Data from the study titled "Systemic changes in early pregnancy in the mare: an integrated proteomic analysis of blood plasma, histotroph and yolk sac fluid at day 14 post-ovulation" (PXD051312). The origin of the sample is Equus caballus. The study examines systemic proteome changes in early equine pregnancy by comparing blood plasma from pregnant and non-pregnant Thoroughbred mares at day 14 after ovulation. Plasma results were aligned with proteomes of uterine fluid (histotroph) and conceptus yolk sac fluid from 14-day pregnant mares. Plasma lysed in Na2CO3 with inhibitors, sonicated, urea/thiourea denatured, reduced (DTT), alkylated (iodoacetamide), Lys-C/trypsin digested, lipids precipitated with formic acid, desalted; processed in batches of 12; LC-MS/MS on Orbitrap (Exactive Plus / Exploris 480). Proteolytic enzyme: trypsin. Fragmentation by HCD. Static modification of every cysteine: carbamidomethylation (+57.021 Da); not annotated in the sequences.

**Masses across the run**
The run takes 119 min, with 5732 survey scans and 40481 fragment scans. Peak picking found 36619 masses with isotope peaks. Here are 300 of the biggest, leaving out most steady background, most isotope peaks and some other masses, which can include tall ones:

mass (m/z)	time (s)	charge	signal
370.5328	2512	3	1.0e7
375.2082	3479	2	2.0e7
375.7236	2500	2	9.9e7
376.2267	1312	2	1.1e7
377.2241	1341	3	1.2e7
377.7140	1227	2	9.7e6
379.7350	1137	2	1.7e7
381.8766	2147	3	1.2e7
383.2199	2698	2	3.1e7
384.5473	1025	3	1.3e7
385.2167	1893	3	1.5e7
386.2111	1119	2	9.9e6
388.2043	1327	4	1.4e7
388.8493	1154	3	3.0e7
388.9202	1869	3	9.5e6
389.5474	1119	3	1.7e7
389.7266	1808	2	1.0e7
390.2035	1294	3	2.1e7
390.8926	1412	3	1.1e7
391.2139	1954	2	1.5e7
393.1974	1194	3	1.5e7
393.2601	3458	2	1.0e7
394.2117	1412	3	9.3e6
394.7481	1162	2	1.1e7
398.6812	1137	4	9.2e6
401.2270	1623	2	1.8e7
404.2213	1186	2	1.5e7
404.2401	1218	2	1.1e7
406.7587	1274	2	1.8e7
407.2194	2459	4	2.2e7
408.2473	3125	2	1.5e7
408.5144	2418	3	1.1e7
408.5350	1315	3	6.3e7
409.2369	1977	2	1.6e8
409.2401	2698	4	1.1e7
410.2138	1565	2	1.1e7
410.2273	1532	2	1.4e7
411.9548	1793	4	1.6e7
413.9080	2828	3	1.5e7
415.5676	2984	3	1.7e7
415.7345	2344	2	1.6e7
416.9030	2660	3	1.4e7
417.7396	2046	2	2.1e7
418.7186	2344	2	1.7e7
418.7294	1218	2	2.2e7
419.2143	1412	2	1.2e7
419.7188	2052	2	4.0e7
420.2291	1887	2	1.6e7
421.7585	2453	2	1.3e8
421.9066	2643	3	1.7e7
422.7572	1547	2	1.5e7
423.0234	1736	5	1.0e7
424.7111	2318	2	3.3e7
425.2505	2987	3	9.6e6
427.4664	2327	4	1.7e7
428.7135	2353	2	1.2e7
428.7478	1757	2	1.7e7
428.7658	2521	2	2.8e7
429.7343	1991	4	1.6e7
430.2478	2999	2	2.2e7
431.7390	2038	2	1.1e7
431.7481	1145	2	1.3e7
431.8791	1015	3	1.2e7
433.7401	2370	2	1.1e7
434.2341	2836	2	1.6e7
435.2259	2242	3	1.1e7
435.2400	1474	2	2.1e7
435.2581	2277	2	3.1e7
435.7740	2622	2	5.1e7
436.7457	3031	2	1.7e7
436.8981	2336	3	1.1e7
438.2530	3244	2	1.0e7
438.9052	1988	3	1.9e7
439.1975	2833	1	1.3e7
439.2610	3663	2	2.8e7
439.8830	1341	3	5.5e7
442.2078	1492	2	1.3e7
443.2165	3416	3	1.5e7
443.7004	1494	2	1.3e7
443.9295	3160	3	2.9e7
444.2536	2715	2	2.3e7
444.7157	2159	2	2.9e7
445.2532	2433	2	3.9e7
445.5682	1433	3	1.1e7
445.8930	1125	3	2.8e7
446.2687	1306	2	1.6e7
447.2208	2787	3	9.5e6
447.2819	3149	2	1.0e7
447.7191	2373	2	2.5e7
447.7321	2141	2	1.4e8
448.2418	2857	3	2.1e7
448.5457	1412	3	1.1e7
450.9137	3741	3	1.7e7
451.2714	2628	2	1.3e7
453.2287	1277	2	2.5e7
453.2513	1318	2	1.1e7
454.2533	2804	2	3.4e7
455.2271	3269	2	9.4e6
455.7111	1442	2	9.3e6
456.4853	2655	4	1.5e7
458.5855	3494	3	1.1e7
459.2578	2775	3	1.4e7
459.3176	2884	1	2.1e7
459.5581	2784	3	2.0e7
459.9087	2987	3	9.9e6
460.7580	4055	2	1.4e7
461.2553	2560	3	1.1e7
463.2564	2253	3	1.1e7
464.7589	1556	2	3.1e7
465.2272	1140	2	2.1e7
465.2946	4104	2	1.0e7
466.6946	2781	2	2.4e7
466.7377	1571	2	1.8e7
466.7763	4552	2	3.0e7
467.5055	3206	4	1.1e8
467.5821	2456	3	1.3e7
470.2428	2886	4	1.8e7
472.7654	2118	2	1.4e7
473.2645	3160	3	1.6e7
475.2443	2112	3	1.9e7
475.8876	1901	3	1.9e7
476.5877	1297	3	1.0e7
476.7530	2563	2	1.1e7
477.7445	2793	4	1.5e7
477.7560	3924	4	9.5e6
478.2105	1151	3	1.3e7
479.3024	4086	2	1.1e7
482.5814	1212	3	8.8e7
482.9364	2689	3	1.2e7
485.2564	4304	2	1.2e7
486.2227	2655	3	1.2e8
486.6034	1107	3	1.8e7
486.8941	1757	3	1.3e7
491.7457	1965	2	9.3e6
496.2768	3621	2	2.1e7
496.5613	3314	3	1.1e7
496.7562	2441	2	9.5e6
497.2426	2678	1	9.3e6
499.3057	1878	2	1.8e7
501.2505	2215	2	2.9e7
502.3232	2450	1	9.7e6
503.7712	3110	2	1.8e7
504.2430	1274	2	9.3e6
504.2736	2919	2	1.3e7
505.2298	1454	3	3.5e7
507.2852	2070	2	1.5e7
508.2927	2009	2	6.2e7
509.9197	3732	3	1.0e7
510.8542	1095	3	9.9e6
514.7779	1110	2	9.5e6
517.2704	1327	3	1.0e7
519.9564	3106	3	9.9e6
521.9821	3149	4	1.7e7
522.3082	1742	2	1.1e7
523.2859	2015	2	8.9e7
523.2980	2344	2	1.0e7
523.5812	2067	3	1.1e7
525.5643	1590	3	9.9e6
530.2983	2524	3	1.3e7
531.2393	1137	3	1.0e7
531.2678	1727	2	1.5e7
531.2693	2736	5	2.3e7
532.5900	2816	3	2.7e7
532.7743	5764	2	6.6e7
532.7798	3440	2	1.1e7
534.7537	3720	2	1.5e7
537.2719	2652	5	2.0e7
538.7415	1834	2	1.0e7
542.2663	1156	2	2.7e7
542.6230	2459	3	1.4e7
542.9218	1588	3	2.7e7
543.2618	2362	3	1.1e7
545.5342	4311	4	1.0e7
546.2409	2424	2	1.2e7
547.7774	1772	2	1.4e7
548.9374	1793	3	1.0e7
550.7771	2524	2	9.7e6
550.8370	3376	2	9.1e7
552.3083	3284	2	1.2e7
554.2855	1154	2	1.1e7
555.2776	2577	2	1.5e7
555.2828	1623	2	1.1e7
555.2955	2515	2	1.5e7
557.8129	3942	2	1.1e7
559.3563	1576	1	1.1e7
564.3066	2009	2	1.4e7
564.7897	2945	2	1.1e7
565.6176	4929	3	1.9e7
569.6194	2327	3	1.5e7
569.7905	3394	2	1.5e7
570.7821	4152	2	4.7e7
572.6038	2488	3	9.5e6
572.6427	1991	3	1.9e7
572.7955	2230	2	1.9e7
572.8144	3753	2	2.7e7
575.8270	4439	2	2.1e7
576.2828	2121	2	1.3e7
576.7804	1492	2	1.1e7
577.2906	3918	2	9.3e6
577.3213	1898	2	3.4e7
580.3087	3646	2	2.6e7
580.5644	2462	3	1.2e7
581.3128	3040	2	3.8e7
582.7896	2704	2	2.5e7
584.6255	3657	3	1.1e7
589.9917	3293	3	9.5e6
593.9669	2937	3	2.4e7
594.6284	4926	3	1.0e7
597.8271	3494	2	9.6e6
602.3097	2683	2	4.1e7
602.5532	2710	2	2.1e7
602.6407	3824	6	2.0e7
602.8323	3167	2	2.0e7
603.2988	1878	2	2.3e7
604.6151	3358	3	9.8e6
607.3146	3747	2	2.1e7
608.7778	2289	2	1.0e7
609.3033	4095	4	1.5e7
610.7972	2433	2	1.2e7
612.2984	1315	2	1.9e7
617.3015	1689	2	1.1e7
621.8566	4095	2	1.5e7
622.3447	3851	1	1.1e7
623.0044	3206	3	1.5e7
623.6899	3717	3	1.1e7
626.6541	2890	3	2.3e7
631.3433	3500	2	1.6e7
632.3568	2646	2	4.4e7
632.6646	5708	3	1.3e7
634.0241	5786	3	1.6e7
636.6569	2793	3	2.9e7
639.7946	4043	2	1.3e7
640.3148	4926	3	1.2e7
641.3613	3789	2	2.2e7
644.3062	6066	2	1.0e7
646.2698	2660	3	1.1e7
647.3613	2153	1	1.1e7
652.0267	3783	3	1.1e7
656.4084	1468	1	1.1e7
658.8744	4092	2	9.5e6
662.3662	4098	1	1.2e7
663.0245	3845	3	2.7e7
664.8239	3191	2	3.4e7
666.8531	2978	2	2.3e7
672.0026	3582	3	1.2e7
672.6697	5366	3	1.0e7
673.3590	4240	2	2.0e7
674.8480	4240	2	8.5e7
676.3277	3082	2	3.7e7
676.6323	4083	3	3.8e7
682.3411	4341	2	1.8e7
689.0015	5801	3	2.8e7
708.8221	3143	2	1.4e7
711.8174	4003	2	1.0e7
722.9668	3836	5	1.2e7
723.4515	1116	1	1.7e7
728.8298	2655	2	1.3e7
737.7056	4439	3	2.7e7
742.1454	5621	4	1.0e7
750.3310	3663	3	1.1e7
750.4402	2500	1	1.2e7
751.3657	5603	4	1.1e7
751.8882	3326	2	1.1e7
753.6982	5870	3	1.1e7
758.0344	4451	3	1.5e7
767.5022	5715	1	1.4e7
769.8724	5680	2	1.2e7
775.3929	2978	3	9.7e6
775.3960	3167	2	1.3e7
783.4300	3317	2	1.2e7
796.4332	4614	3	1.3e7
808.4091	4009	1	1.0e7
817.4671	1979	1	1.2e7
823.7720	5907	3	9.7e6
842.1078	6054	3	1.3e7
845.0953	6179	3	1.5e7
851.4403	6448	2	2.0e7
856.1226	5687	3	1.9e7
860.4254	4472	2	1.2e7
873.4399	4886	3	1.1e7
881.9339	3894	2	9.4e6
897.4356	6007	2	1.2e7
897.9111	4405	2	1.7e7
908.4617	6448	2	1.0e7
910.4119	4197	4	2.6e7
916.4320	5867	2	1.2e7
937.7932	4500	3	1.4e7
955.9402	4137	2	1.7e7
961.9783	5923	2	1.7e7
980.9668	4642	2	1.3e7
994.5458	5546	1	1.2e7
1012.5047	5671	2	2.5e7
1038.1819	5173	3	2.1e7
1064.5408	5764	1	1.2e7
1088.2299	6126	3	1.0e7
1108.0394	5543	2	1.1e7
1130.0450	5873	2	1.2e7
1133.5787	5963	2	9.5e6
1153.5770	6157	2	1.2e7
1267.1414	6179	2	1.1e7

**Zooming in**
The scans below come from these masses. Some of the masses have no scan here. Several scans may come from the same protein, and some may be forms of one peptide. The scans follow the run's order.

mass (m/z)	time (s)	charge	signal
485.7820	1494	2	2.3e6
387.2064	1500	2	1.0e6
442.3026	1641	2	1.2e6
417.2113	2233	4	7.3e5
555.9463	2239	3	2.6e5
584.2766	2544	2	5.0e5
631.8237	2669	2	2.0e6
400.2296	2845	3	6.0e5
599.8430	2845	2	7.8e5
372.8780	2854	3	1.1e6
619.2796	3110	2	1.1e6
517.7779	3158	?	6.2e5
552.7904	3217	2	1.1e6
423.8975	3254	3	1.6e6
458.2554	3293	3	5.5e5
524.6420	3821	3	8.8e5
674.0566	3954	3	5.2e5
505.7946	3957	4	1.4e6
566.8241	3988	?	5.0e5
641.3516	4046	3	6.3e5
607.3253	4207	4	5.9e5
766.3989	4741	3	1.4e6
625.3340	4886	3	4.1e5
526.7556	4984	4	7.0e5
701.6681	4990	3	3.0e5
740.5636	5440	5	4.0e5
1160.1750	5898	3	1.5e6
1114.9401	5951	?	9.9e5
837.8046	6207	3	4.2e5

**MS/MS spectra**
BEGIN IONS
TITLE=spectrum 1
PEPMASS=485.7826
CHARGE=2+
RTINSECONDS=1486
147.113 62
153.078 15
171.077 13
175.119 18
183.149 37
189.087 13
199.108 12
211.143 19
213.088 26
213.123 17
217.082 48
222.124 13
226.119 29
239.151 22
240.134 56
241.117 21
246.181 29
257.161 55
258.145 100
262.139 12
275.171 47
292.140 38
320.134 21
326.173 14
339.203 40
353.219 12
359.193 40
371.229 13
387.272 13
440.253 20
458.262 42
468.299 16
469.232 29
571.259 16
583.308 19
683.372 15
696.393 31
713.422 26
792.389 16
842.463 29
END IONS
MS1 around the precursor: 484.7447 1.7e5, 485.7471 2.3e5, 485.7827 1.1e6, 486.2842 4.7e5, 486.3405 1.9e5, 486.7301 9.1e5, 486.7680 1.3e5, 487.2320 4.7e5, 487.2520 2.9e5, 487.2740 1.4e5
Matched peaks:
* 147.113 = y1+ +K
* 275.171 = y2+ +Q
* 713.422 = y6+
* 842.463 = y7+ +E
* 258.145 = b2+ +KE
* 371.229 = b3+ +L
* 583.308 = b5+ +DP
* 696.393 = b6+ +I
* 257.161 = y2-H2O+
* 240.134 = b2-H2O+
* 241.117 = b2-NH3+
* 353.219 = b3-H2O+
* 469.232 = b4-NH3+
* 326.173 = internal LDP
* 339.203 = internal PIQ
Sequence: KELDPIQK 98%

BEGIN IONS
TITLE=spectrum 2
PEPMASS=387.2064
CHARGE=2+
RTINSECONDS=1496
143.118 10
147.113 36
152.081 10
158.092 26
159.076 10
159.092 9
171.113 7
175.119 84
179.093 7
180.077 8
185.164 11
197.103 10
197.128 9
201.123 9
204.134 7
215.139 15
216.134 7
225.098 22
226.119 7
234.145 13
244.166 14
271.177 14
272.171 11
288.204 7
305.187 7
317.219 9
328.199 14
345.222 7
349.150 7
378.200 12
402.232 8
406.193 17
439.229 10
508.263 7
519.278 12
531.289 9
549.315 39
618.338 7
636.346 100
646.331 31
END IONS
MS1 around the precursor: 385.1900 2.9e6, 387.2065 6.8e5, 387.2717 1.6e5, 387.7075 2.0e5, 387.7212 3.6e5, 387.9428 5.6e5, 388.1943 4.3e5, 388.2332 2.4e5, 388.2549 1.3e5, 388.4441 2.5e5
Matched peaks:
* 175.119 = y1+ +R
* 288.204 = y2+ +L
* 345.222 = y3+ +G
* 549.315 = y5+ +GF
* 636.346 = y6+ +S
* 225.098 = b2+ +HS
* 158.092 = y1-NH3+
* 271.177 = y2-NH3+
* 328.199 = y3-NH3+
* 618.338 = y6-H2O+
* 197.103 = a2+
* 378.200 = prec-H2O++
* 143.118 = internal GL-CO
* 171.113 = internal GL
* 349.150 = internal SGFG
Sequence: HSGFGLR 99%

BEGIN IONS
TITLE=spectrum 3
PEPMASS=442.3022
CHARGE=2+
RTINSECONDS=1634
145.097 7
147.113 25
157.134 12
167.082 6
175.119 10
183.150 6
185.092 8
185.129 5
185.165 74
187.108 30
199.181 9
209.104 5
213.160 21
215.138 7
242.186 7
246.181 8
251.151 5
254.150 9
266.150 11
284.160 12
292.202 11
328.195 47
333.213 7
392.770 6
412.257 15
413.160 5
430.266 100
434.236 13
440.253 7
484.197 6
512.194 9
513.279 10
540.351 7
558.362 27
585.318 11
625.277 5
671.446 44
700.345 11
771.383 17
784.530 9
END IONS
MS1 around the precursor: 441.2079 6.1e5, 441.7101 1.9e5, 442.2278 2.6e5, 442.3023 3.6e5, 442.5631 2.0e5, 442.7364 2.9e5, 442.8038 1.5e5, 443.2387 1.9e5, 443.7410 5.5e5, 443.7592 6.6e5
Matched peaks:
* 147.113 = y1+ +K
* 246.181 = y2+ +V
* 333.213 = y3+ +S
* 430.266 = y4+ +P
* 558.362 = y5+ +K
* 671.446 = y6+ +I
* 784.530 = y7+ +I
* 392.770 = y7++
* 213.160 = b2+ +VI
* 412.257 = y4-H2O+
* 540.351 = y5-H2O+
* 185.165 = a2+
* 167.082 = internal PS-H2O
* 185.092 = internal PS
* 187.108 = internal SV
* 242.186 = internal IK
* 266.150 = internal PSV-H2O
* 284.160 = internal PSV
Sequence: VIIKPSVK 99%

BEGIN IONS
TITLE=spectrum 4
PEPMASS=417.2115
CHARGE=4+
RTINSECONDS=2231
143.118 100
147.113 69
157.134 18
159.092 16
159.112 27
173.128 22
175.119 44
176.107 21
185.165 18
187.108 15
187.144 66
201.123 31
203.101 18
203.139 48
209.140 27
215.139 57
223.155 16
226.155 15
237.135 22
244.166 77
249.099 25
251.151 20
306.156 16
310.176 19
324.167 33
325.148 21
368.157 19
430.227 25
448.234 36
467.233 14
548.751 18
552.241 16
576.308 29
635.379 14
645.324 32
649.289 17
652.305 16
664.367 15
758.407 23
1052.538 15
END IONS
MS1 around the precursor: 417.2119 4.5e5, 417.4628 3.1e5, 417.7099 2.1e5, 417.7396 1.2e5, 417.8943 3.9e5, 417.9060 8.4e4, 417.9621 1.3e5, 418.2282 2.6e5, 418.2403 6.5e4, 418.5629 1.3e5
Matched peaks:
* 147.113 = y1+ +K
* 310.176 = y2+ +Y
* 1052.538 = y9+
* 576.308 = y10++ +V
* 430.227 = y11+++ +H
Sequence: FTEHVEEGRASLYK 90%

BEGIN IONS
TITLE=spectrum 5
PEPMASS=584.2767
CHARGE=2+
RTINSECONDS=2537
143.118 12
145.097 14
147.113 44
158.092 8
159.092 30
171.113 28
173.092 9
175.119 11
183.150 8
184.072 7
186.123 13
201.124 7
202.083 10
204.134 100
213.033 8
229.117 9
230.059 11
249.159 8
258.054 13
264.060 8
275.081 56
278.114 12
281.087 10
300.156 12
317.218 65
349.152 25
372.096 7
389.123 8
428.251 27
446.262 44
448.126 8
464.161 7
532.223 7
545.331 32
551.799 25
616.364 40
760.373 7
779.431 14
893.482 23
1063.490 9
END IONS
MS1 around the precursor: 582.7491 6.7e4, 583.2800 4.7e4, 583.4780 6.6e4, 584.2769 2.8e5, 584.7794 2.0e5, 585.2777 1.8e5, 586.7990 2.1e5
Matched peaks:
* 147.113 = y1+ +K
* 204.134 = y2+ +G
* 317.218 = y3+ +L
* 446.262 = y4+ +E
* 545.331 = y5+ +V
* 616.364 = y6+ +A
* 779.431 = y7+ +Y
* 893.482 = y8+ +N
* 275.081 = b2+ +NC
* 389.123 = b3+ +N
* 186.123 = y2-H2O+
* 428.251 = y4-H2O+
* 258.054 = b2-NH3+
* 372.096 = b3-NH3+
* 143.118 = internal AV-CO
* 171.113 = internal AV
* 201.124 = internal VE-CO
* 229.117 = internal VE
* 278.114 = internal NY
* 300.156 = internal AVE
* 349.152 = internal NYA
Sequence: NCNYAVELGK 99%

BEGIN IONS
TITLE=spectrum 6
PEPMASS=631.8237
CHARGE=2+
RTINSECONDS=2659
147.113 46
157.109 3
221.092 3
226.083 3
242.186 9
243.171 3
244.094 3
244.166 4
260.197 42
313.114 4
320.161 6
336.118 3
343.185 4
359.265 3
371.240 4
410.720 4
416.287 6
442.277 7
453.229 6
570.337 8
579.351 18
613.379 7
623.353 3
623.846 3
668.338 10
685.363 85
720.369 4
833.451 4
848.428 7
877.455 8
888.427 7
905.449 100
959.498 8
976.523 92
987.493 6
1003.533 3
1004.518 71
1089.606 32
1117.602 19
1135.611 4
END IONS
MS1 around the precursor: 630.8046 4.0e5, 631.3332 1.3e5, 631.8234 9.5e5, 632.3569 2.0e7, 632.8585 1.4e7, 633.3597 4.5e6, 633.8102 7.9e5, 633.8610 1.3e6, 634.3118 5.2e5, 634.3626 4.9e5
Matched peaks:
* 147.113 = y1+ +K
* 244.166 = y2+ +P
* 720.369 = y6+
* 833.451 = y7+ +I
* 244.094 = b2+ +EN
* 226.083 = b2-H2O+
* 313.114 = b3-H2O+
Sequence: ENSVIFNNTPK 90%
Probable co-eluting peptide: RTIAQDYGVLK/2 at m/z 632.36, with y2+ 260.197, y3+ 359.265, b3+ 371.240, y4+ 416.287, b4+ 442.277, b5+ 570.337, y5+ 579.351, b6+ 685.363, b7+ 848.428, b8+ 905.449, b9+ 1004.518, b10+ 1117.602

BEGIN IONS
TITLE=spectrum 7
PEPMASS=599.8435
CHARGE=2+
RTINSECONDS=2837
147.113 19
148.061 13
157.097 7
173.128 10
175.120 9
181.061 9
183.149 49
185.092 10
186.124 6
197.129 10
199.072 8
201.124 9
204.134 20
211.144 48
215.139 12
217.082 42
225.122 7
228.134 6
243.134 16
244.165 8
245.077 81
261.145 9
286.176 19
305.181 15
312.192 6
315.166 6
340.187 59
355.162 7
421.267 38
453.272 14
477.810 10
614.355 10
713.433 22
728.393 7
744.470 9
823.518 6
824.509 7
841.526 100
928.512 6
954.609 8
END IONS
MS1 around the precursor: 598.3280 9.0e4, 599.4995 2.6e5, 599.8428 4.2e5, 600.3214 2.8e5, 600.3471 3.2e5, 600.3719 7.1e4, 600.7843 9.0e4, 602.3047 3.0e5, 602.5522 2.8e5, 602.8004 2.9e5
Matched peaks:
* 147.113 = y1+ +K
* 204.134 = y2+ +G
* 305.181 = y3+ +T
* 744.470 = y7+
* 841.526 = y8+ +P
* 421.267 = y8++
* 954.609 = y9+ +L
* 477.810 = y9++
* 245.077 = b2+ +DE
* 186.124 = y2-H2O+
* 823.518 = y8-H2O+
* 217.082 = a2+
* 183.149 = internal LP-CO
* 197.129 = internal IT-H2O
* 211.144 = internal LP
* 215.139 = internal IT
* 225.122 = internal EL-H2O
* 243.134 = internal EL
* 340.187 = internal ELP
Sequence: DELPGRIITGK 99%

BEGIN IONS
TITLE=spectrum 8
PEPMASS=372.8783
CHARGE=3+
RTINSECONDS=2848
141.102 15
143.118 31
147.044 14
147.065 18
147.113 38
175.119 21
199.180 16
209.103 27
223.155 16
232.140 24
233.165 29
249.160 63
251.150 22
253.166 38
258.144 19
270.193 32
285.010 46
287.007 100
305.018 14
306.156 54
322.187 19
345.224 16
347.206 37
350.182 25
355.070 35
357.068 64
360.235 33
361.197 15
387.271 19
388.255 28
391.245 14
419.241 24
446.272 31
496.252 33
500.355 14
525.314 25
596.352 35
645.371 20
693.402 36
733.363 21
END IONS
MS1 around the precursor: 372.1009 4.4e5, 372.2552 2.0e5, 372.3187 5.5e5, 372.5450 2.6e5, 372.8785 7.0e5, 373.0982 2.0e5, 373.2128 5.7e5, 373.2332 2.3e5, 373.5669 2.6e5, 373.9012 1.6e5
Matched peaks:
* 147.113 = y1+ +K
* 388.255 = y3+ +LQ
* 525.314 = y4+ +H
* 596.352 = y5+ +A
* 693.402 = y6+ +P
* 347.206 = y6++
* 258.144 = y2-NH3+
* 249.160 = a2+
* 306.156 = internal PAH
* 322.187 = internal AHL
* 419.241 = internal PAHL
Sequence: YIFPAHLQK 99%

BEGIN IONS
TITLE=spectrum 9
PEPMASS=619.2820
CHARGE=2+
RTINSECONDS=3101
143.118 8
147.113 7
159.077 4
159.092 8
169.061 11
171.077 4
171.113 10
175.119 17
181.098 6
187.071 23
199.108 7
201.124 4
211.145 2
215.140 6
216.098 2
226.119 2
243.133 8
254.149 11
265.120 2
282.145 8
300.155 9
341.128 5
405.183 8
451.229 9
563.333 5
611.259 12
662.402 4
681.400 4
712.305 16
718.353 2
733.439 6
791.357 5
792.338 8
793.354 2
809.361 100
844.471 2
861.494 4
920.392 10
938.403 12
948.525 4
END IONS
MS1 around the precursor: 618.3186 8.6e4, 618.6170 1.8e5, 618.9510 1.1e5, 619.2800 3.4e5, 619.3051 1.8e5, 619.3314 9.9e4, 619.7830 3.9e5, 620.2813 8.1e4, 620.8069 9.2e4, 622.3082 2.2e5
Matched peaks:
* 175.119 = y1+ +R
* 451.229 = y3+ +FE
* 611.259 = y4+ +C
* 712.305 = y5+ +T
* 809.361 = y6+ +P
* 405.183 = y6++
* 938.403 = y7+ +E
* 187.071 = b2+ +EG
* 300.155 = b3+ +L
* 791.357 = y6-H2O+
* 792.338 = y6-NH3+
* 920.392 = y7-H2O+
* 169.061 = b2-H2O+
* 282.145 = b3-H2O+
* 159.077 = a2+
* 143.118 = internal GL-CO
* 171.113 = internal GL
* 181.098 = internal PT-H2O
* 199.108 = internal PT
* 215.140 = internal LE-CO
* 243.133 = internal LE
Sequence: EGLEPTCFER 99%

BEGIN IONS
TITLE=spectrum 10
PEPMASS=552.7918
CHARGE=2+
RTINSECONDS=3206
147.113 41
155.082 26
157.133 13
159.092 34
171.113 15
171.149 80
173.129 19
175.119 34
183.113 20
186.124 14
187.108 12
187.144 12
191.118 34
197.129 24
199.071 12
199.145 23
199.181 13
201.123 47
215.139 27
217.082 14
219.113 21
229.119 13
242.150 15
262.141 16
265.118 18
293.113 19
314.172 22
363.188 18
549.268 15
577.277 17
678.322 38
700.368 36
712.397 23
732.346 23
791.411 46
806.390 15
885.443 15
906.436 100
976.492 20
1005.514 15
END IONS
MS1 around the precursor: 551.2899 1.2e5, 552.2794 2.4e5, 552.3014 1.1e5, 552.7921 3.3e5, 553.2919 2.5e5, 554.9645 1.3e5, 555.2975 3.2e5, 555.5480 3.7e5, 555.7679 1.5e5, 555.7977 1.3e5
Matched peaks:
* 147.113 = y1+ +K
* 262.141 = y2+ +D
* 363.188 = y3+ +T
* 549.268 = y4+ +W
* 806.390 = y6+ +AW
* 976.492 = y8+ +GI
* 186.124 = b2+ +KG
* 159.092 = W immonium
Sequence: KGIAWWTDK 90%

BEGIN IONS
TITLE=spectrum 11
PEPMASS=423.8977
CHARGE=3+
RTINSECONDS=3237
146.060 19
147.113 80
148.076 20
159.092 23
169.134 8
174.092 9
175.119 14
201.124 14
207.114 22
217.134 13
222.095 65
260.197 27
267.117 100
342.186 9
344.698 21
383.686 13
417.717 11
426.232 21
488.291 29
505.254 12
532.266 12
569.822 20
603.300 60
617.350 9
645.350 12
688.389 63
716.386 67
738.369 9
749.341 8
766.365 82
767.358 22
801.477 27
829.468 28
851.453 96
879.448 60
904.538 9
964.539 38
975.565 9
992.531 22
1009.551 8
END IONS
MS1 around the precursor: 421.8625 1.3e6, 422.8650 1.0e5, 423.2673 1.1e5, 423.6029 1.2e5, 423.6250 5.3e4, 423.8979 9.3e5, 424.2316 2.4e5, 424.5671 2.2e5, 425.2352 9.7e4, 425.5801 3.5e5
Matched peaks:
* 147.113 = y1+ +K
* 260.197 = y2+ +L
* 904.538 = y7+
* 488.291 = y8++ +A
* 569.822 = y9++ +Y
* 267.117 = a2+
* 342.186 = internal ANR
* 505.254 = internal YANR
* 532.266 = internal NRFN
Sequence: MYANRFNLLK 99%

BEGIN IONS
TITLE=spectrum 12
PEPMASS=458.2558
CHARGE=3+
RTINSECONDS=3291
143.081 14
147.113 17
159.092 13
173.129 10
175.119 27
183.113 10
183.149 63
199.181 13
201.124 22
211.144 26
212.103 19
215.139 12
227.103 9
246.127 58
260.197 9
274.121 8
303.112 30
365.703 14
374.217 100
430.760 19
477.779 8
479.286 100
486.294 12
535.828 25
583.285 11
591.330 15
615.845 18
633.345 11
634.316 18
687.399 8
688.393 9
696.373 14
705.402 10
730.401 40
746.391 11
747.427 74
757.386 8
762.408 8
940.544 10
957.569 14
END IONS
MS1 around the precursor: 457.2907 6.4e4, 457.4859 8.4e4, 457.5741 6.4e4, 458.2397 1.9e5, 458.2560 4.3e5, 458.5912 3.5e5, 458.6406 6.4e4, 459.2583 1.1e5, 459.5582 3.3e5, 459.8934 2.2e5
Matched peaks:
* 175.119 = y1+ +R
* 747.427 = y6+
* 374.217 = y6++
* 430.760 = y7++ +L
* 957.569 = y8+ +P
* 479.286 = y8++
* 535.828 = y9++ +L
* 615.845 = y10++ +C
* 143.081 = b2+ +AA
* 303.112 = b3+ +C
* 633.345 = y5-NH3+
* 730.401 = y6-NH3+
* 365.703 = y6-NH3++
* 940.544 = y8-NH3+
* 183.149 = internal LP-CO
* 211.144 = internal LP
* 246.127 = internal CL-CO
* 274.121 = internal CL
Sequence: AACLPLPGYRVR 99%

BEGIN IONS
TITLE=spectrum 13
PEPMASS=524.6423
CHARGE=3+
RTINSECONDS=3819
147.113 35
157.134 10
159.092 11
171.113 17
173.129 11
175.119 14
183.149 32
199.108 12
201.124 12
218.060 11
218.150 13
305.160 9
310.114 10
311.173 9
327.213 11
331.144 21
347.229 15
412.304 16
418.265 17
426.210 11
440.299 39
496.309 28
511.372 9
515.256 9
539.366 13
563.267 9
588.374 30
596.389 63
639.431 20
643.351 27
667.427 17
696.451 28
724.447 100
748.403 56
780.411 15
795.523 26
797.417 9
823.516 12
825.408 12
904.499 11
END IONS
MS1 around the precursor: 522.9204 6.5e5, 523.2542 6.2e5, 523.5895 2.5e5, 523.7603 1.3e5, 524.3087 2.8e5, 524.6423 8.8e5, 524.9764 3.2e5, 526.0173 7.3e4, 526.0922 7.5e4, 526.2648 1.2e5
Matched peaks:
* 147.113 = y1+ +K
* 347.229 = y3+ +SI
* 418.265 = y4+ +A
* 588.374 = y6+ +GL
* 748.403 = y7+ +C
* 904.499 = y9+ +GV
* 327.213 = b3+ +RVA
* 440.299 = b4+ +I
* 539.366 = b5+ +V
* 596.389 = b6+ +G
* 667.427 = b7+ +A
* 724.447 = b8+ +G
* 823.516 = b9+ +V
* 201.124 = y4-NH3++
* 412.304 = a4+
* 511.372 = a5+
* 639.431 = a7+
* 696.451 = a8+
* 795.523 = a9+
* 171.113 = internal VA
* 218.060 = internal CG
* 331.144 = internal CGL
Sequence: RVAIVGAGVCGLASIK at M+1 99%

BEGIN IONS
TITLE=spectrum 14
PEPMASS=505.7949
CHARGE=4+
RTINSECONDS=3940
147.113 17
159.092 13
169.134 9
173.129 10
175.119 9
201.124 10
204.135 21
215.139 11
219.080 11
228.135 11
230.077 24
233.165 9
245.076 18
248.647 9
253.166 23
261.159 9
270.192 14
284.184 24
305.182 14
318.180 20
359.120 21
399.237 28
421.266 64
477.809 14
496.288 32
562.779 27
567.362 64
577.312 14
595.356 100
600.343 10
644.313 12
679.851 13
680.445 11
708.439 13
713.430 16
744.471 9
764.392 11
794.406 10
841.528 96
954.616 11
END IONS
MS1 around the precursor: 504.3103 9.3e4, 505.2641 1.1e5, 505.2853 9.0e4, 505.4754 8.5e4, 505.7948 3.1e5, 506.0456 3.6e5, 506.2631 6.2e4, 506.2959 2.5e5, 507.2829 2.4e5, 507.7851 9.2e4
Relative to scan 7, this peptide measures about 821.48 Da heavier. Shared peaks include that scan's y1+, y2+, y3+, y7+, y8+, y8++, y9+ and y9++.
Matched peaks:
* 147.113 = y1+ +K
* 204.135 = y2+ +G
* 305.182 = y3+ +T
* 744.471 = y7+
* 841.528 = y8+ +P
* 421.266 = y8++
* 954.616 = y9+ +L
* 477.809 = y9++
* 270.192 = b2+ +LR
* 399.237 = b3+ +E
* 496.288 = b4+ +P
* 248.647 = b4++
* 595.356 = b5+ +V
* 708.439 = b6+ +L
* 201.124 = y4-NH3++
* 253.166 = b2-NH3+
* 567.362 = a5+
* 680.445 = a6+
* 215.139 = internal IT
* 228.135 = internal LN
* 230.077 = internal ND
* 245.076 = internal DE
* 359.120 = internal NDE
Sequence: LREPVLNDELPGRIITGK 99%

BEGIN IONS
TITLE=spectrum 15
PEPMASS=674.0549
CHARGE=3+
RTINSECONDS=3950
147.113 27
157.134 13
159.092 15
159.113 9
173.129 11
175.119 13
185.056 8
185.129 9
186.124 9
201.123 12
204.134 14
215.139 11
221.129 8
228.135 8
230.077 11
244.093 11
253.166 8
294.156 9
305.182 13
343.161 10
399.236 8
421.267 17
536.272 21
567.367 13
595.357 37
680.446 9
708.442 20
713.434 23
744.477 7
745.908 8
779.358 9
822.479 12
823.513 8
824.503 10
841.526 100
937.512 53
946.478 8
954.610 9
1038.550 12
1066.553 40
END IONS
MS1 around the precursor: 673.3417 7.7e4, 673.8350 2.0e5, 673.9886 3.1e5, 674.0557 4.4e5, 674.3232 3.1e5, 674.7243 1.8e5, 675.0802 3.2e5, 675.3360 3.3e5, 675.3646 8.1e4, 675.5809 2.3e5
Same neutral mass as scan 14, at another charge and at about the same time. The peaks in common include scan 14's b6+, y1+, y2+, y3+, y7+, y8+, y8++ and y9+.
Matched peaks:
* 147.113 = y1+ +K
* 204.134 = y2+ +G
* 305.182 = y3+ +T
* 744.477 = y7+
* 841.526 = y8+ +P
* 421.267 = y8++
* 954.610 = y9+ +L
* 399.236 = b3+ +LRE
* 595.357 = b5+ +PV
* 708.442 = b6+ +L
* 822.479 = b7+ +N
* 937.512 = b8+ +D
* 1066.553 = b9+ +E
* 186.124 = y2-H2O+
* 201.123 = y4-NH3++
* 823.513 = y8-H2O+
* 824.503 = y8-NH3+
* 253.166 = b2-NH3+
* 680.446 = a6+
* 215.139 = internal IT
* 228.135 = internal LN
* 230.077 = internal ND
* 343.161 = internal LND
Sequence: LREPVLNDELPGRIITGK 99%

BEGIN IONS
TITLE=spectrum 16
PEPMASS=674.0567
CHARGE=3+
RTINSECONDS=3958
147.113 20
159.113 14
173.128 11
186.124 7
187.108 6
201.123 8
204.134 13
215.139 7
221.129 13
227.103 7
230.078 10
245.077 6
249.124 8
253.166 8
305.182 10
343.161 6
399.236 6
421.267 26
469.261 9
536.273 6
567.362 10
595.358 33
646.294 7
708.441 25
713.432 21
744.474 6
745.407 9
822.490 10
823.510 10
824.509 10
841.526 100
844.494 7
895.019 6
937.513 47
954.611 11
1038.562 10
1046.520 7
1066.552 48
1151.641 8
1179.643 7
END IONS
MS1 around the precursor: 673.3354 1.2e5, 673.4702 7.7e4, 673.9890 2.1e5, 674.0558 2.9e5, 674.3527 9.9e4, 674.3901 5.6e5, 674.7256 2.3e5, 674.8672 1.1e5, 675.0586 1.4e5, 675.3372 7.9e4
Same neutral mass as scan 14, in a different charge state and at about the same time. Recurring here: that scan's b6+, y1+, y2+, y3+, y7+, y8+, y8++ and y9+.
Matched peaks:
* 147.113 = y1+ +K
* 204.134 = y2+ +G
* 305.182 = y3+ +T
* 744.474 = y7+
* 841.526 = y8+ +P
* 421.267 = y8++
* 954.611 = y9+ +L
* 399.236 = b3+ +LRE
* 595.358 = b5+ +PV
* 708.441 = b6+ +L
* 822.490 = b7+ +N
* 937.513 = b8+ +D
* 469.261 = b8++
* 1066.552 = b9+ +E
* 1179.643 = b10+ +L
* 745.407 = b13++ +PGR
* 186.124 = y2-H2O+
* 187.108 = y2-NH3+
* 201.123 = y4-NH3++
* 823.510 = y8-H2O+
* 253.166 = b2-NH3+
* 567.362 = a5+
* 1038.562 = a9+
* 1151.641 = a10+
* 215.139 = internal IT
* 227.103 = internal EP
* 230.078 = internal ND
* 245.077 = internal DE
* 343.161 = internal LND
* 824.509 = y8-H2O+ 13C
Sequence: LREPVLNDELPGRIITGK 99%

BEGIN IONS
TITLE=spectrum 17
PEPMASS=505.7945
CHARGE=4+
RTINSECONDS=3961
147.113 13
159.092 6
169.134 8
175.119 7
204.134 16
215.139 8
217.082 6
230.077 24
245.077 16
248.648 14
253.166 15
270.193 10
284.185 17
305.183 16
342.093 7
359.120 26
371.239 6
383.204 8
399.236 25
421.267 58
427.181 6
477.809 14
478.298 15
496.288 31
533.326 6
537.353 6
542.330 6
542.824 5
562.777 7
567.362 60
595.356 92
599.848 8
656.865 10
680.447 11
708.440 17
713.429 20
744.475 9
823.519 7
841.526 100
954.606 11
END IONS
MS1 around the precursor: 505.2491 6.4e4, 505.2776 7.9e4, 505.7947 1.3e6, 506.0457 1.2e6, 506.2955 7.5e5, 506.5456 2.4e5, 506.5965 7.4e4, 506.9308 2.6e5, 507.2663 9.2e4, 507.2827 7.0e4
Same neutral mass as scan 16, in a different charge state and at about the same time. Shared peaks include scan 16's b6+, y1+, y2+, y3+, y7+, y8+, y8++ and y9+.
Matched peaks:
* 147.113 = y1+ +K
* 204.134 = y2+ +G
* 305.183 = y3+ +T
* 744.475 = y7+
* 841.526 = y8+ +P
* 421.267 = y8++
* 954.606 = y9+ +L
* 477.809 = y9++
* 542.330 = y10++ +E
* 599.848 = y11++ +D
* 656.865 = y12++ +N
* 270.193 = b2+ +LR
* 399.236 = b3+ +E
* 496.288 = b4+ +P
* 248.648 = b4++
* 595.356 = b5+ +V
* 708.440 = b6+ +L
* 823.519 = y8-H2O+
* 533.326 = y10-H2O++
* 253.166 = b2-NH3+
* 371.239 = a3+
* 567.362 = a5+
* 680.447 = a6+
* 215.139 = internal IT
* 217.082 = internal DE-CO
* 230.077 = internal ND
* 245.077 = internal DE
* 359.120 = internal NDE
* 383.204 = internal REP
* 537.353 = internal PGRII
Sequence: LREPVLNDELPGRIITGK 99%

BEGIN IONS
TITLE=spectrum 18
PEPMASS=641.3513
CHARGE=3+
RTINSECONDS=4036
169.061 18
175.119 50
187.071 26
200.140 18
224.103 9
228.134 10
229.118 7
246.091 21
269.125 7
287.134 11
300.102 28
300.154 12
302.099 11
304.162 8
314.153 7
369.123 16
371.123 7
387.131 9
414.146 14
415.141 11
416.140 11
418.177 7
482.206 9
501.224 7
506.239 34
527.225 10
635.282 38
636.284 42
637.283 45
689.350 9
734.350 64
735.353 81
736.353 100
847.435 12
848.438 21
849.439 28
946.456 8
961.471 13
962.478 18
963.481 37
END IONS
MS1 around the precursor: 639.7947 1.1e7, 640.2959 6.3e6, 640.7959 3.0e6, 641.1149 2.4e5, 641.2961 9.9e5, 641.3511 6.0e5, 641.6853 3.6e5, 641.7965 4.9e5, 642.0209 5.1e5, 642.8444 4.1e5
Matched peaks:
* 689.350 = y6+
* 200.140 = y2-H2O+
Sequence: GVNKLPPPSVMIEEVNAK 60%
Probable co-eluting peptide: EGMNIVEAMER/2 at m/z 639.79, with y1+ 175.119, b2+ 187.071, y2+ 304.162, y4+ 506.239, y5+ 635.282, y6+ 734.350, y7+ 847.435, y8+ 961.471

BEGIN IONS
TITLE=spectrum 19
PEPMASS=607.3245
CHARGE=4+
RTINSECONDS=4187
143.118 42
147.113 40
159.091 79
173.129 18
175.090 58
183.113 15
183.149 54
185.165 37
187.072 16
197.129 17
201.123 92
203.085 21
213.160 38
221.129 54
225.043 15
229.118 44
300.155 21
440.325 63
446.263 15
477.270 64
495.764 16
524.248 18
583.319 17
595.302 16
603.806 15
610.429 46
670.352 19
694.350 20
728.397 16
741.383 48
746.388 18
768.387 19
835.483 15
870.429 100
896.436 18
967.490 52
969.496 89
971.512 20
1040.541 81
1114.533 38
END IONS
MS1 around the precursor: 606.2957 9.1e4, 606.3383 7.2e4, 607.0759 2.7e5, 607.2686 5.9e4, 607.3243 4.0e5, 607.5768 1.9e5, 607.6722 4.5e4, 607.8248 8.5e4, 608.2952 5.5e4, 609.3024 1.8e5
Matched peaks:
* 147.113 = y1+ +K
* 446.263 = y4+ +VAE
* 583.319 = y5+ +H
* 670.352 = y6+ +S
* 741.383 = y7+ +A
* 870.429 = y8+ +E
* 969.496 = y9+ +V
* 1040.541 = y10+ +A
* 440.325 = b4+
* 610.429 = b6+ +IG
* 300.155 = internal DIA
Sequence: KVLVIGMGNSGTDIAVEASHVAEK at M+1 90%

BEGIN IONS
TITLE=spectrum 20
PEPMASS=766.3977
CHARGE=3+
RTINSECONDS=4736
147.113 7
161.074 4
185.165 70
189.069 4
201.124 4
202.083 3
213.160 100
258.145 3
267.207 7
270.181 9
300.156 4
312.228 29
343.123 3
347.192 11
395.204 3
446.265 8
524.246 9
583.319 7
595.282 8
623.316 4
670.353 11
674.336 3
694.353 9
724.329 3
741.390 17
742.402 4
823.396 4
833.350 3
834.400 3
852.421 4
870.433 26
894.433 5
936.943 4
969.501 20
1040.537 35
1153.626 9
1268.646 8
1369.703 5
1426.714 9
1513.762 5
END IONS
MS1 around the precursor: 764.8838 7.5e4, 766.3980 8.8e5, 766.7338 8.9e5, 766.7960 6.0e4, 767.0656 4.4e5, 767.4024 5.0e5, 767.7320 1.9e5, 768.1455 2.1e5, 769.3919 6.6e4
Matched peaks:
* 147.113 = y1+ +K
* 347.192 = y3+ +AE
* 446.265 = y4+ +V
* 583.319 = y5+ +H
* 670.353 = y6+ +S
* 741.390 = y7+ +A
* 870.433 = y8+ +E
* 969.501 = y9+ +V
* 1040.537 = y10+ +A
* 1153.626 = y11+ +I
* 1268.646 = y12+ +D
* 1369.703 = y13+ +T
* 1426.714 = y14+ +G
* 1513.762 = y15+ +S
* 936.943 = y19++
* 213.160 = b2+ +VL
* 312.228 = b3+ +V
* 258.145 = y2-H2O+
* 852.421 = y8-H2O+
* 834.400 = y17-NH3++
* 185.165 = a2+
* 161.074 = internal GM-CO
* 189.069 = internal GM
* 202.083 = internal NS
* 270.181 = internal VIG
* 300.156 = internal DIA
* 395.204 = internal ASHV
Sequence: VLVIGMGNSGTDIAVEASHVAEK 99%

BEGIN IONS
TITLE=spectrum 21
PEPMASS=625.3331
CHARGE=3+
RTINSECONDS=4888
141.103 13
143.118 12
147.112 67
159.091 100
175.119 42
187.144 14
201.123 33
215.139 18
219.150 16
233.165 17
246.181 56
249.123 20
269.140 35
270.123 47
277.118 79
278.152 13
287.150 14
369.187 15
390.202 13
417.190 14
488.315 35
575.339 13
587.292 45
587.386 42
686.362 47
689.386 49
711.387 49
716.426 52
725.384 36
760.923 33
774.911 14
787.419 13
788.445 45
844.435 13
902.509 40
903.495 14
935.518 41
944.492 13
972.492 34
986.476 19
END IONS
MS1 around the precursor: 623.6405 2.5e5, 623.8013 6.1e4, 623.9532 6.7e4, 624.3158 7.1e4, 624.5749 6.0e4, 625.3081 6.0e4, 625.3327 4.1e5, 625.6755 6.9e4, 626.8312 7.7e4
Matched peaks:
* 175.119 = y1+ +R
* 488.315 = y4+ +VTL
* 587.386 = y5+ +V
* 716.426 = y6+ +E
* 902.509 = y7+ +W
* 369.187 = b3+ +RPD
* 587.292 = b5+ +FA
* 686.362 = b6+ +V
* 787.419 = b7+ +T
* 844.435 = b8+ +G
* 972.492 = b9+ +Q
* 944.492 = a9+
* 159.091 = W immonium
Sequence: RPDFAVTGQWEVVTLR 99%

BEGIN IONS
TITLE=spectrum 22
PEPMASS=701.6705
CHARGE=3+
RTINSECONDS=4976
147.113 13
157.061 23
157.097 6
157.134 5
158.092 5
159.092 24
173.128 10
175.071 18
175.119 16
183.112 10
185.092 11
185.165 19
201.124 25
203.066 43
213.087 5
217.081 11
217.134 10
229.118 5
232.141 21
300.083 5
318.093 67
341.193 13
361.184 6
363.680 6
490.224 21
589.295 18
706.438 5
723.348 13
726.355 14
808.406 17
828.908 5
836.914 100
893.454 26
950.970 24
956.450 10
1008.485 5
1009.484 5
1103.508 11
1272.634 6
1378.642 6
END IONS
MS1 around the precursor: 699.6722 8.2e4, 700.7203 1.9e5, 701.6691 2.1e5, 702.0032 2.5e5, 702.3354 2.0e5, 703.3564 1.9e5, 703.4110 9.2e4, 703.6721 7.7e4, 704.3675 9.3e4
Matched peaks:
* 175.119 = y1+ +R
* 232.141 = y2+ +G
* 361.184 = y3+ +E
* 490.224 = y4+ +E
* 589.295 = y5+ +V
* 726.355 = y6+ +H
* 363.680 = y6++
* 956.450 = y8+ +TE
* 1103.508 = y9+ +F
* 723.348 = y11++ +WR
* 808.406 = y13++ +GL
* 836.914 = y14++ +G
* 893.454 = y15++ +L
* 950.970 = y16++ +D
* 1008.485 = y17++ +D
* 203.066 = b2+ +SD
* 318.093 = b3+ +D
* 158.092 = y1-NH3+
* 300.083 = b3-H2O+
* 175.071 = a2+
* 201.124 = internal DL-CO
* 229.118 = internal DL
* 159.092 = W immonium
Sequence: SDDLGGLWRFTEHVEEGR 99%

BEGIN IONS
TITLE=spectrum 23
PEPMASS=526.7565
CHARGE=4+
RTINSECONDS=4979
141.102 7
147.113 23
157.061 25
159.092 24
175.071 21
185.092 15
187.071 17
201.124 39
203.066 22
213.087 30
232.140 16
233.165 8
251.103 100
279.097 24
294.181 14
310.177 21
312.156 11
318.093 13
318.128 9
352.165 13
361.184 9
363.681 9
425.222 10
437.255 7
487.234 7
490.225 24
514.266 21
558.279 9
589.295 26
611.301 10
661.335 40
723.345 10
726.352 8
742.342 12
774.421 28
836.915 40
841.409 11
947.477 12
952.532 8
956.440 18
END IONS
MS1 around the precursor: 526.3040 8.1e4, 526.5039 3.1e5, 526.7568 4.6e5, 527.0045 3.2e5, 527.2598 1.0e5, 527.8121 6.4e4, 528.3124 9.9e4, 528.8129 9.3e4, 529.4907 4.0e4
Matched peaks:
* 232.140 = y2+ +GR
* 361.184 = y3+ +E
* 490.225 = y4+ +E
* 589.295 = y5+ +V
* 726.352 = y6+ +H
* 363.681 = y6++
* 956.440 = y8+ +TE
* 723.345 = y11++ +WRF
* 836.915 = y14++ +GGL
* 558.279 = y14+++
* 203.066 = b2+ +SD
* 318.093 = b3+ +D
* 175.071 = a2+
* 159.092 = W immonium
Sequence: SDDLGGLWRFTEHVEEGR at M+1 90%

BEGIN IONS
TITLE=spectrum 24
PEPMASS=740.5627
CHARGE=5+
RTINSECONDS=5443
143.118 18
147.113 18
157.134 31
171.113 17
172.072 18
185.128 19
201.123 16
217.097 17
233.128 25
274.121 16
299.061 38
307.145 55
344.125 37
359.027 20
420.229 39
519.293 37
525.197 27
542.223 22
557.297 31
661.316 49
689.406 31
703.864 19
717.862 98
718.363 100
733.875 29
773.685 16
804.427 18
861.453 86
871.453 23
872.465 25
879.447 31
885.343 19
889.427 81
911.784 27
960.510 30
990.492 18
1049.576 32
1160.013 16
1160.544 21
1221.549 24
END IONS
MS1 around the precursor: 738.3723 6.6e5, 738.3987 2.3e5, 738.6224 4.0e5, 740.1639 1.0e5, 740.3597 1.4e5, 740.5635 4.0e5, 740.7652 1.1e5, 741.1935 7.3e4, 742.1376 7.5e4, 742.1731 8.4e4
Matched peaks:
* 147.113 = y1+ +K
* 307.145 = y2+ +C
* 420.229 = y3+ +L
* 519.293 = y4+ +V
* 689.406 = y6+ +GI
* 804.427 = y7+ +D
* 861.453 = y8+ +G
* 960.510 = y9+ +V
* 185.128 = b2+ +AL
* 557.297 = b5+ +EKD
* 661.316 = b11++
* 717.862 = b12++ +I
* 889.427 = b15++ +PMD
* 1160.013 = b20++
* 773.685 = b20+++
* 157.134 = a2+
* 143.118 = internal AV-CO
* 171.113 = internal AV
* 274.121 = internal LC
* 344.125 = internal PMD
* 542.223 = internal PNTND
* 718.363 = b12++ 13C
Sequence: ALEKDPDCRHVIPMDPNTNDLFSAVGDGIVLCK at M+2 85%

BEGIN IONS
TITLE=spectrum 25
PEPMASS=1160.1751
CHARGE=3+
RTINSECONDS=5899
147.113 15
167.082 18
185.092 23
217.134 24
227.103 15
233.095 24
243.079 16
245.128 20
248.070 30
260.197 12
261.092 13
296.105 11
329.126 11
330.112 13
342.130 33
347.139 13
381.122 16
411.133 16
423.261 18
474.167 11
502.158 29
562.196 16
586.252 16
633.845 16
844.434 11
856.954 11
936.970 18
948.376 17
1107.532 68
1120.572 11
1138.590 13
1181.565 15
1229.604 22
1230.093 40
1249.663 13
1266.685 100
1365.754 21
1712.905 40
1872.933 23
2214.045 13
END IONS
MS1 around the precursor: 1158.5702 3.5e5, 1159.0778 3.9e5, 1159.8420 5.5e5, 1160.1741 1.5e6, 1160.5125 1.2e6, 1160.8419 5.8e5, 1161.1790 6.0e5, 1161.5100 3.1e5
Matched peaks:
* 147.113 = y1+ +K
* 260.197 = y2+ +L
* 423.261 = y3+ +Y
* 1266.685 = y10+
* 633.845 = y10++
* 1365.754 = y11+ +V
* 1712.905 = y14+ +PSY
* 856.954 = y14++
* 1872.933 = y15+ +C
* 936.970 = y15++
* 2214.045 = y18+ +PED
* 1107.532 = y18++
* 261.092 = b2+ +EM
* 1249.663 = y10-NH3+
* 243.079 = b2-H2O+
* 330.112 = b3-H2O+
* 233.095 = a2+
* 167.082 = internal PS-H2O
* 185.092 = internal PS
* 217.134 = internal FP-CO
* 227.103 = internal PE
* 245.128 = internal FP
* 248.070 = internal SC
* 342.130 = internal PED
* 411.133 = internal SCY
* 502.158 = internal PEDC
* 586.252 = internal PFPED
Sequence: EMSCYSDFPFPEDCPSYVPNSRFLEYLK at M+1 90%

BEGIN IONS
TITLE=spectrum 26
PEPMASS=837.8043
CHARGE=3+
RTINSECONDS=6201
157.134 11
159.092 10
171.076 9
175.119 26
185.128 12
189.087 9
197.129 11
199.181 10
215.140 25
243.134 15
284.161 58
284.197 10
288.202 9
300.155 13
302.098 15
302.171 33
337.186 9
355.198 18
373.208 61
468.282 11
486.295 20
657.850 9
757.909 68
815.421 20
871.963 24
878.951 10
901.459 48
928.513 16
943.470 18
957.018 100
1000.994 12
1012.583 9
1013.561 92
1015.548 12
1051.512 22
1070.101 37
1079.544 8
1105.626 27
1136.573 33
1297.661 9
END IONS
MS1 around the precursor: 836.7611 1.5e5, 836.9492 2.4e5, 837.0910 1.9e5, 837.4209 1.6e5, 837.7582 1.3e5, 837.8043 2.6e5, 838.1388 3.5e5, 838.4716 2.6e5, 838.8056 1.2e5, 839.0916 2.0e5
Matched peaks:
* 175.119 = y1+ +R
* 337.186 = y6++
* 901.459 = y8+ +PM
* 657.850 = y12++
* 757.909 = y14++ +SL
* 815.421 = y15++ +D
* 871.963 = y16++ +I
* 928.513 = y17++ +L
* 957.018 = y18++ +G
* 1013.561 = y19++ +I
* 1070.101 = y20++ +I
* 1105.626 = y21++ +A
* 189.087 = b2+ +ST
* 302.171 = b3+ +L
* 373.208 = b4+ +A
* 486.295 = b5+ +I
* 1297.661 = y12-NH3+
* 171.076 = b2-H2O+
* 284.161 = b3-H2O+
* 355.198 = b4-H2O+
* 468.282 = b5-H2O+
* 157.134 = internal LA-CO
* 185.128 = internal LA
* 197.129 = internal TL-H2O
* 215.140 = internal TL
* 243.134 = internal EI
* 284.197 = internal IIG
* 300.155 = internal GEI
Sequence: STLAIIGLIDSLGSRIPMGEIQAR 99%

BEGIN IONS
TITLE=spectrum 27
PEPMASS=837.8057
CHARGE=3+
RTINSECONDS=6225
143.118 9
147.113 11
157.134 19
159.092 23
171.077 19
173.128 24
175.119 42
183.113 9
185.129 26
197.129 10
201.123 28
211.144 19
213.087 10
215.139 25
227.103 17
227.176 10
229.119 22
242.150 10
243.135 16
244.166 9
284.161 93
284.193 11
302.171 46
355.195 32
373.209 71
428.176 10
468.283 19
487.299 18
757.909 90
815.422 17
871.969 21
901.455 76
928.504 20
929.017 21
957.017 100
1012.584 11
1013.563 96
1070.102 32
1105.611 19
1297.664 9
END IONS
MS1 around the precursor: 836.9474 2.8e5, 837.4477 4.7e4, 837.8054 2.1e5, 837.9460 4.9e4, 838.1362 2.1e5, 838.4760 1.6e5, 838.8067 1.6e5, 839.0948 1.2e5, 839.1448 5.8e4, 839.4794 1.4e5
Same precursor as scan 26 and at about the same time. Shared peaks include that scan's y14++, y15++, y16++, y17++, y18++, y19++, y20++ and y21++.
Matched peaks:
* 175.119 = y1+ +R
* 487.299 = y4+ +IQA
* 901.455 = y8+
* 757.909 = y14++
* 815.422 = y15++ +D
* 871.969 = y16++ +I
* 928.504 = y17++ +L
* 957.017 = y18++ +G
* 1013.563 = y19++ +I
* 1070.102 = y20++ +I
* 1105.611 = y21++ +A
* 302.171 = b3+ +STL
* 373.209 = b4+ +A
* 1297.664 = y12-NH3+
* 171.077 = b2-H2O+
* 284.161 = b3-H2O+
* 355.195 = b4-H2O+
* 468.283 = b5-H2O+
* 157.134 = internal LA-CO
* 173.128 = internal SL-CO
* 183.113 = internal SL-H2O
* 185.129 = internal LA
* 197.129 = internal TL-H2O
* 201.123 = internal SL
* 211.144 = internal IP
* 215.139 = internal TL
* 227.176 = internal II
* 229.119 = internal ID
* 242.150 = internal IQ
* 243.135 = internal EI
Sequence: STLAIIGLIDSLGSRIPMGEIQAR 90%

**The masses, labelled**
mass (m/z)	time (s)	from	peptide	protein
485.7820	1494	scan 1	KELDPIQK	ATP synthase peripheral stalk subunit F6, mitochondrial (A0A9L0R3Z9)
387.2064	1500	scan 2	HSGFGLR	FMO1
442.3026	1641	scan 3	VIIKPSVK	FMO1
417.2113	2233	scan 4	FTEHVEEGRASLYK	FMO1
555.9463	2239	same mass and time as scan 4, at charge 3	FTEHVEEGRASLYK	FMO1
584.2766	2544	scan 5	NCNYAVELGK	LCP1
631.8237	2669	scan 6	ENSVIFNNTPK	FMO1
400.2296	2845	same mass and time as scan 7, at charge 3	DELPGRIITGK	FMO1
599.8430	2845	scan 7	DELPGRIITGK	FMO1
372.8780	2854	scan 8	YIFPAHLQK	FMO1
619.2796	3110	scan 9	EGLEPTCFER	FMO1
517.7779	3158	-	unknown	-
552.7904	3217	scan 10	KGIAWWTDK	TMEM30A
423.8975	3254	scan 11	MYANRFNLLK	FMO1
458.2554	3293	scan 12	AACLPLPGYRVR	LCP1
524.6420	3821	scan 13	RVAIVGAGVCGLASIK at M+1	FMO1
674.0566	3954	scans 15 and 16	LREPVLNDELPGRIITGK	FMO1
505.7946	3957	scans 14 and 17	LREPVLNDELPGRIITGK	FMO1
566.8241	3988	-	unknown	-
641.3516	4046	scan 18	GVNKLPPPSVMIEEVNAK (uncertain)	FMO1, if the peptide is right
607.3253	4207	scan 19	KVLVIGMGNSGTDIAVEASHVAEK at M+1	FMO1
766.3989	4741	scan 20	VLVIGMGNSGTDIAVEASHVAEK	FMO1
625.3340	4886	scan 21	RPDFAVTGQWEVVTLR	FMO1
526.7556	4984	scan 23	SDDLGGLWRFTEHVEEGR at M+1	FMO1
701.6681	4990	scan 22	SDDLGGLWRFTEHVEEGR	FMO1
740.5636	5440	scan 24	ALEKDPDCRHVIPMDPNTNDLFSAVGDGIVLCK at M+2	LCP1
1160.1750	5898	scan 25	EMSCYSDFPFPEDCPSYVPNSRFLEYLK at M+1	FMO1
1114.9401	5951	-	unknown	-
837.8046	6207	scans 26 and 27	STLAIIGLIDSLGSRIPMGEIQAR	FMO1

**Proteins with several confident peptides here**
- Scans 2, 3, 4, 6, 7, 8, 9, 11, 13, 14, 15, 16, 17, 19, 20, 21, 22, 23, 25, 26 and 27: 16 peptides of Dimethylaniline monooxygenase [N-oxide-forming] (FMO1, A0A3Q2H2F7). These scans cover residues 4-19, 24-56, 65-102, 116-131, 186-209, 279-304, 308-318, 355-387 and 417-423 of its 531 residues. Scan 18 may belong here too.
- Scans 5, 12 and 24: 3 peptides of Lymphocyte cytosolic protein 1 (LCP1, A0A5F5Q0H5). These scans cover residues 40-51, 133-165 and 468-477 of its 636 residues.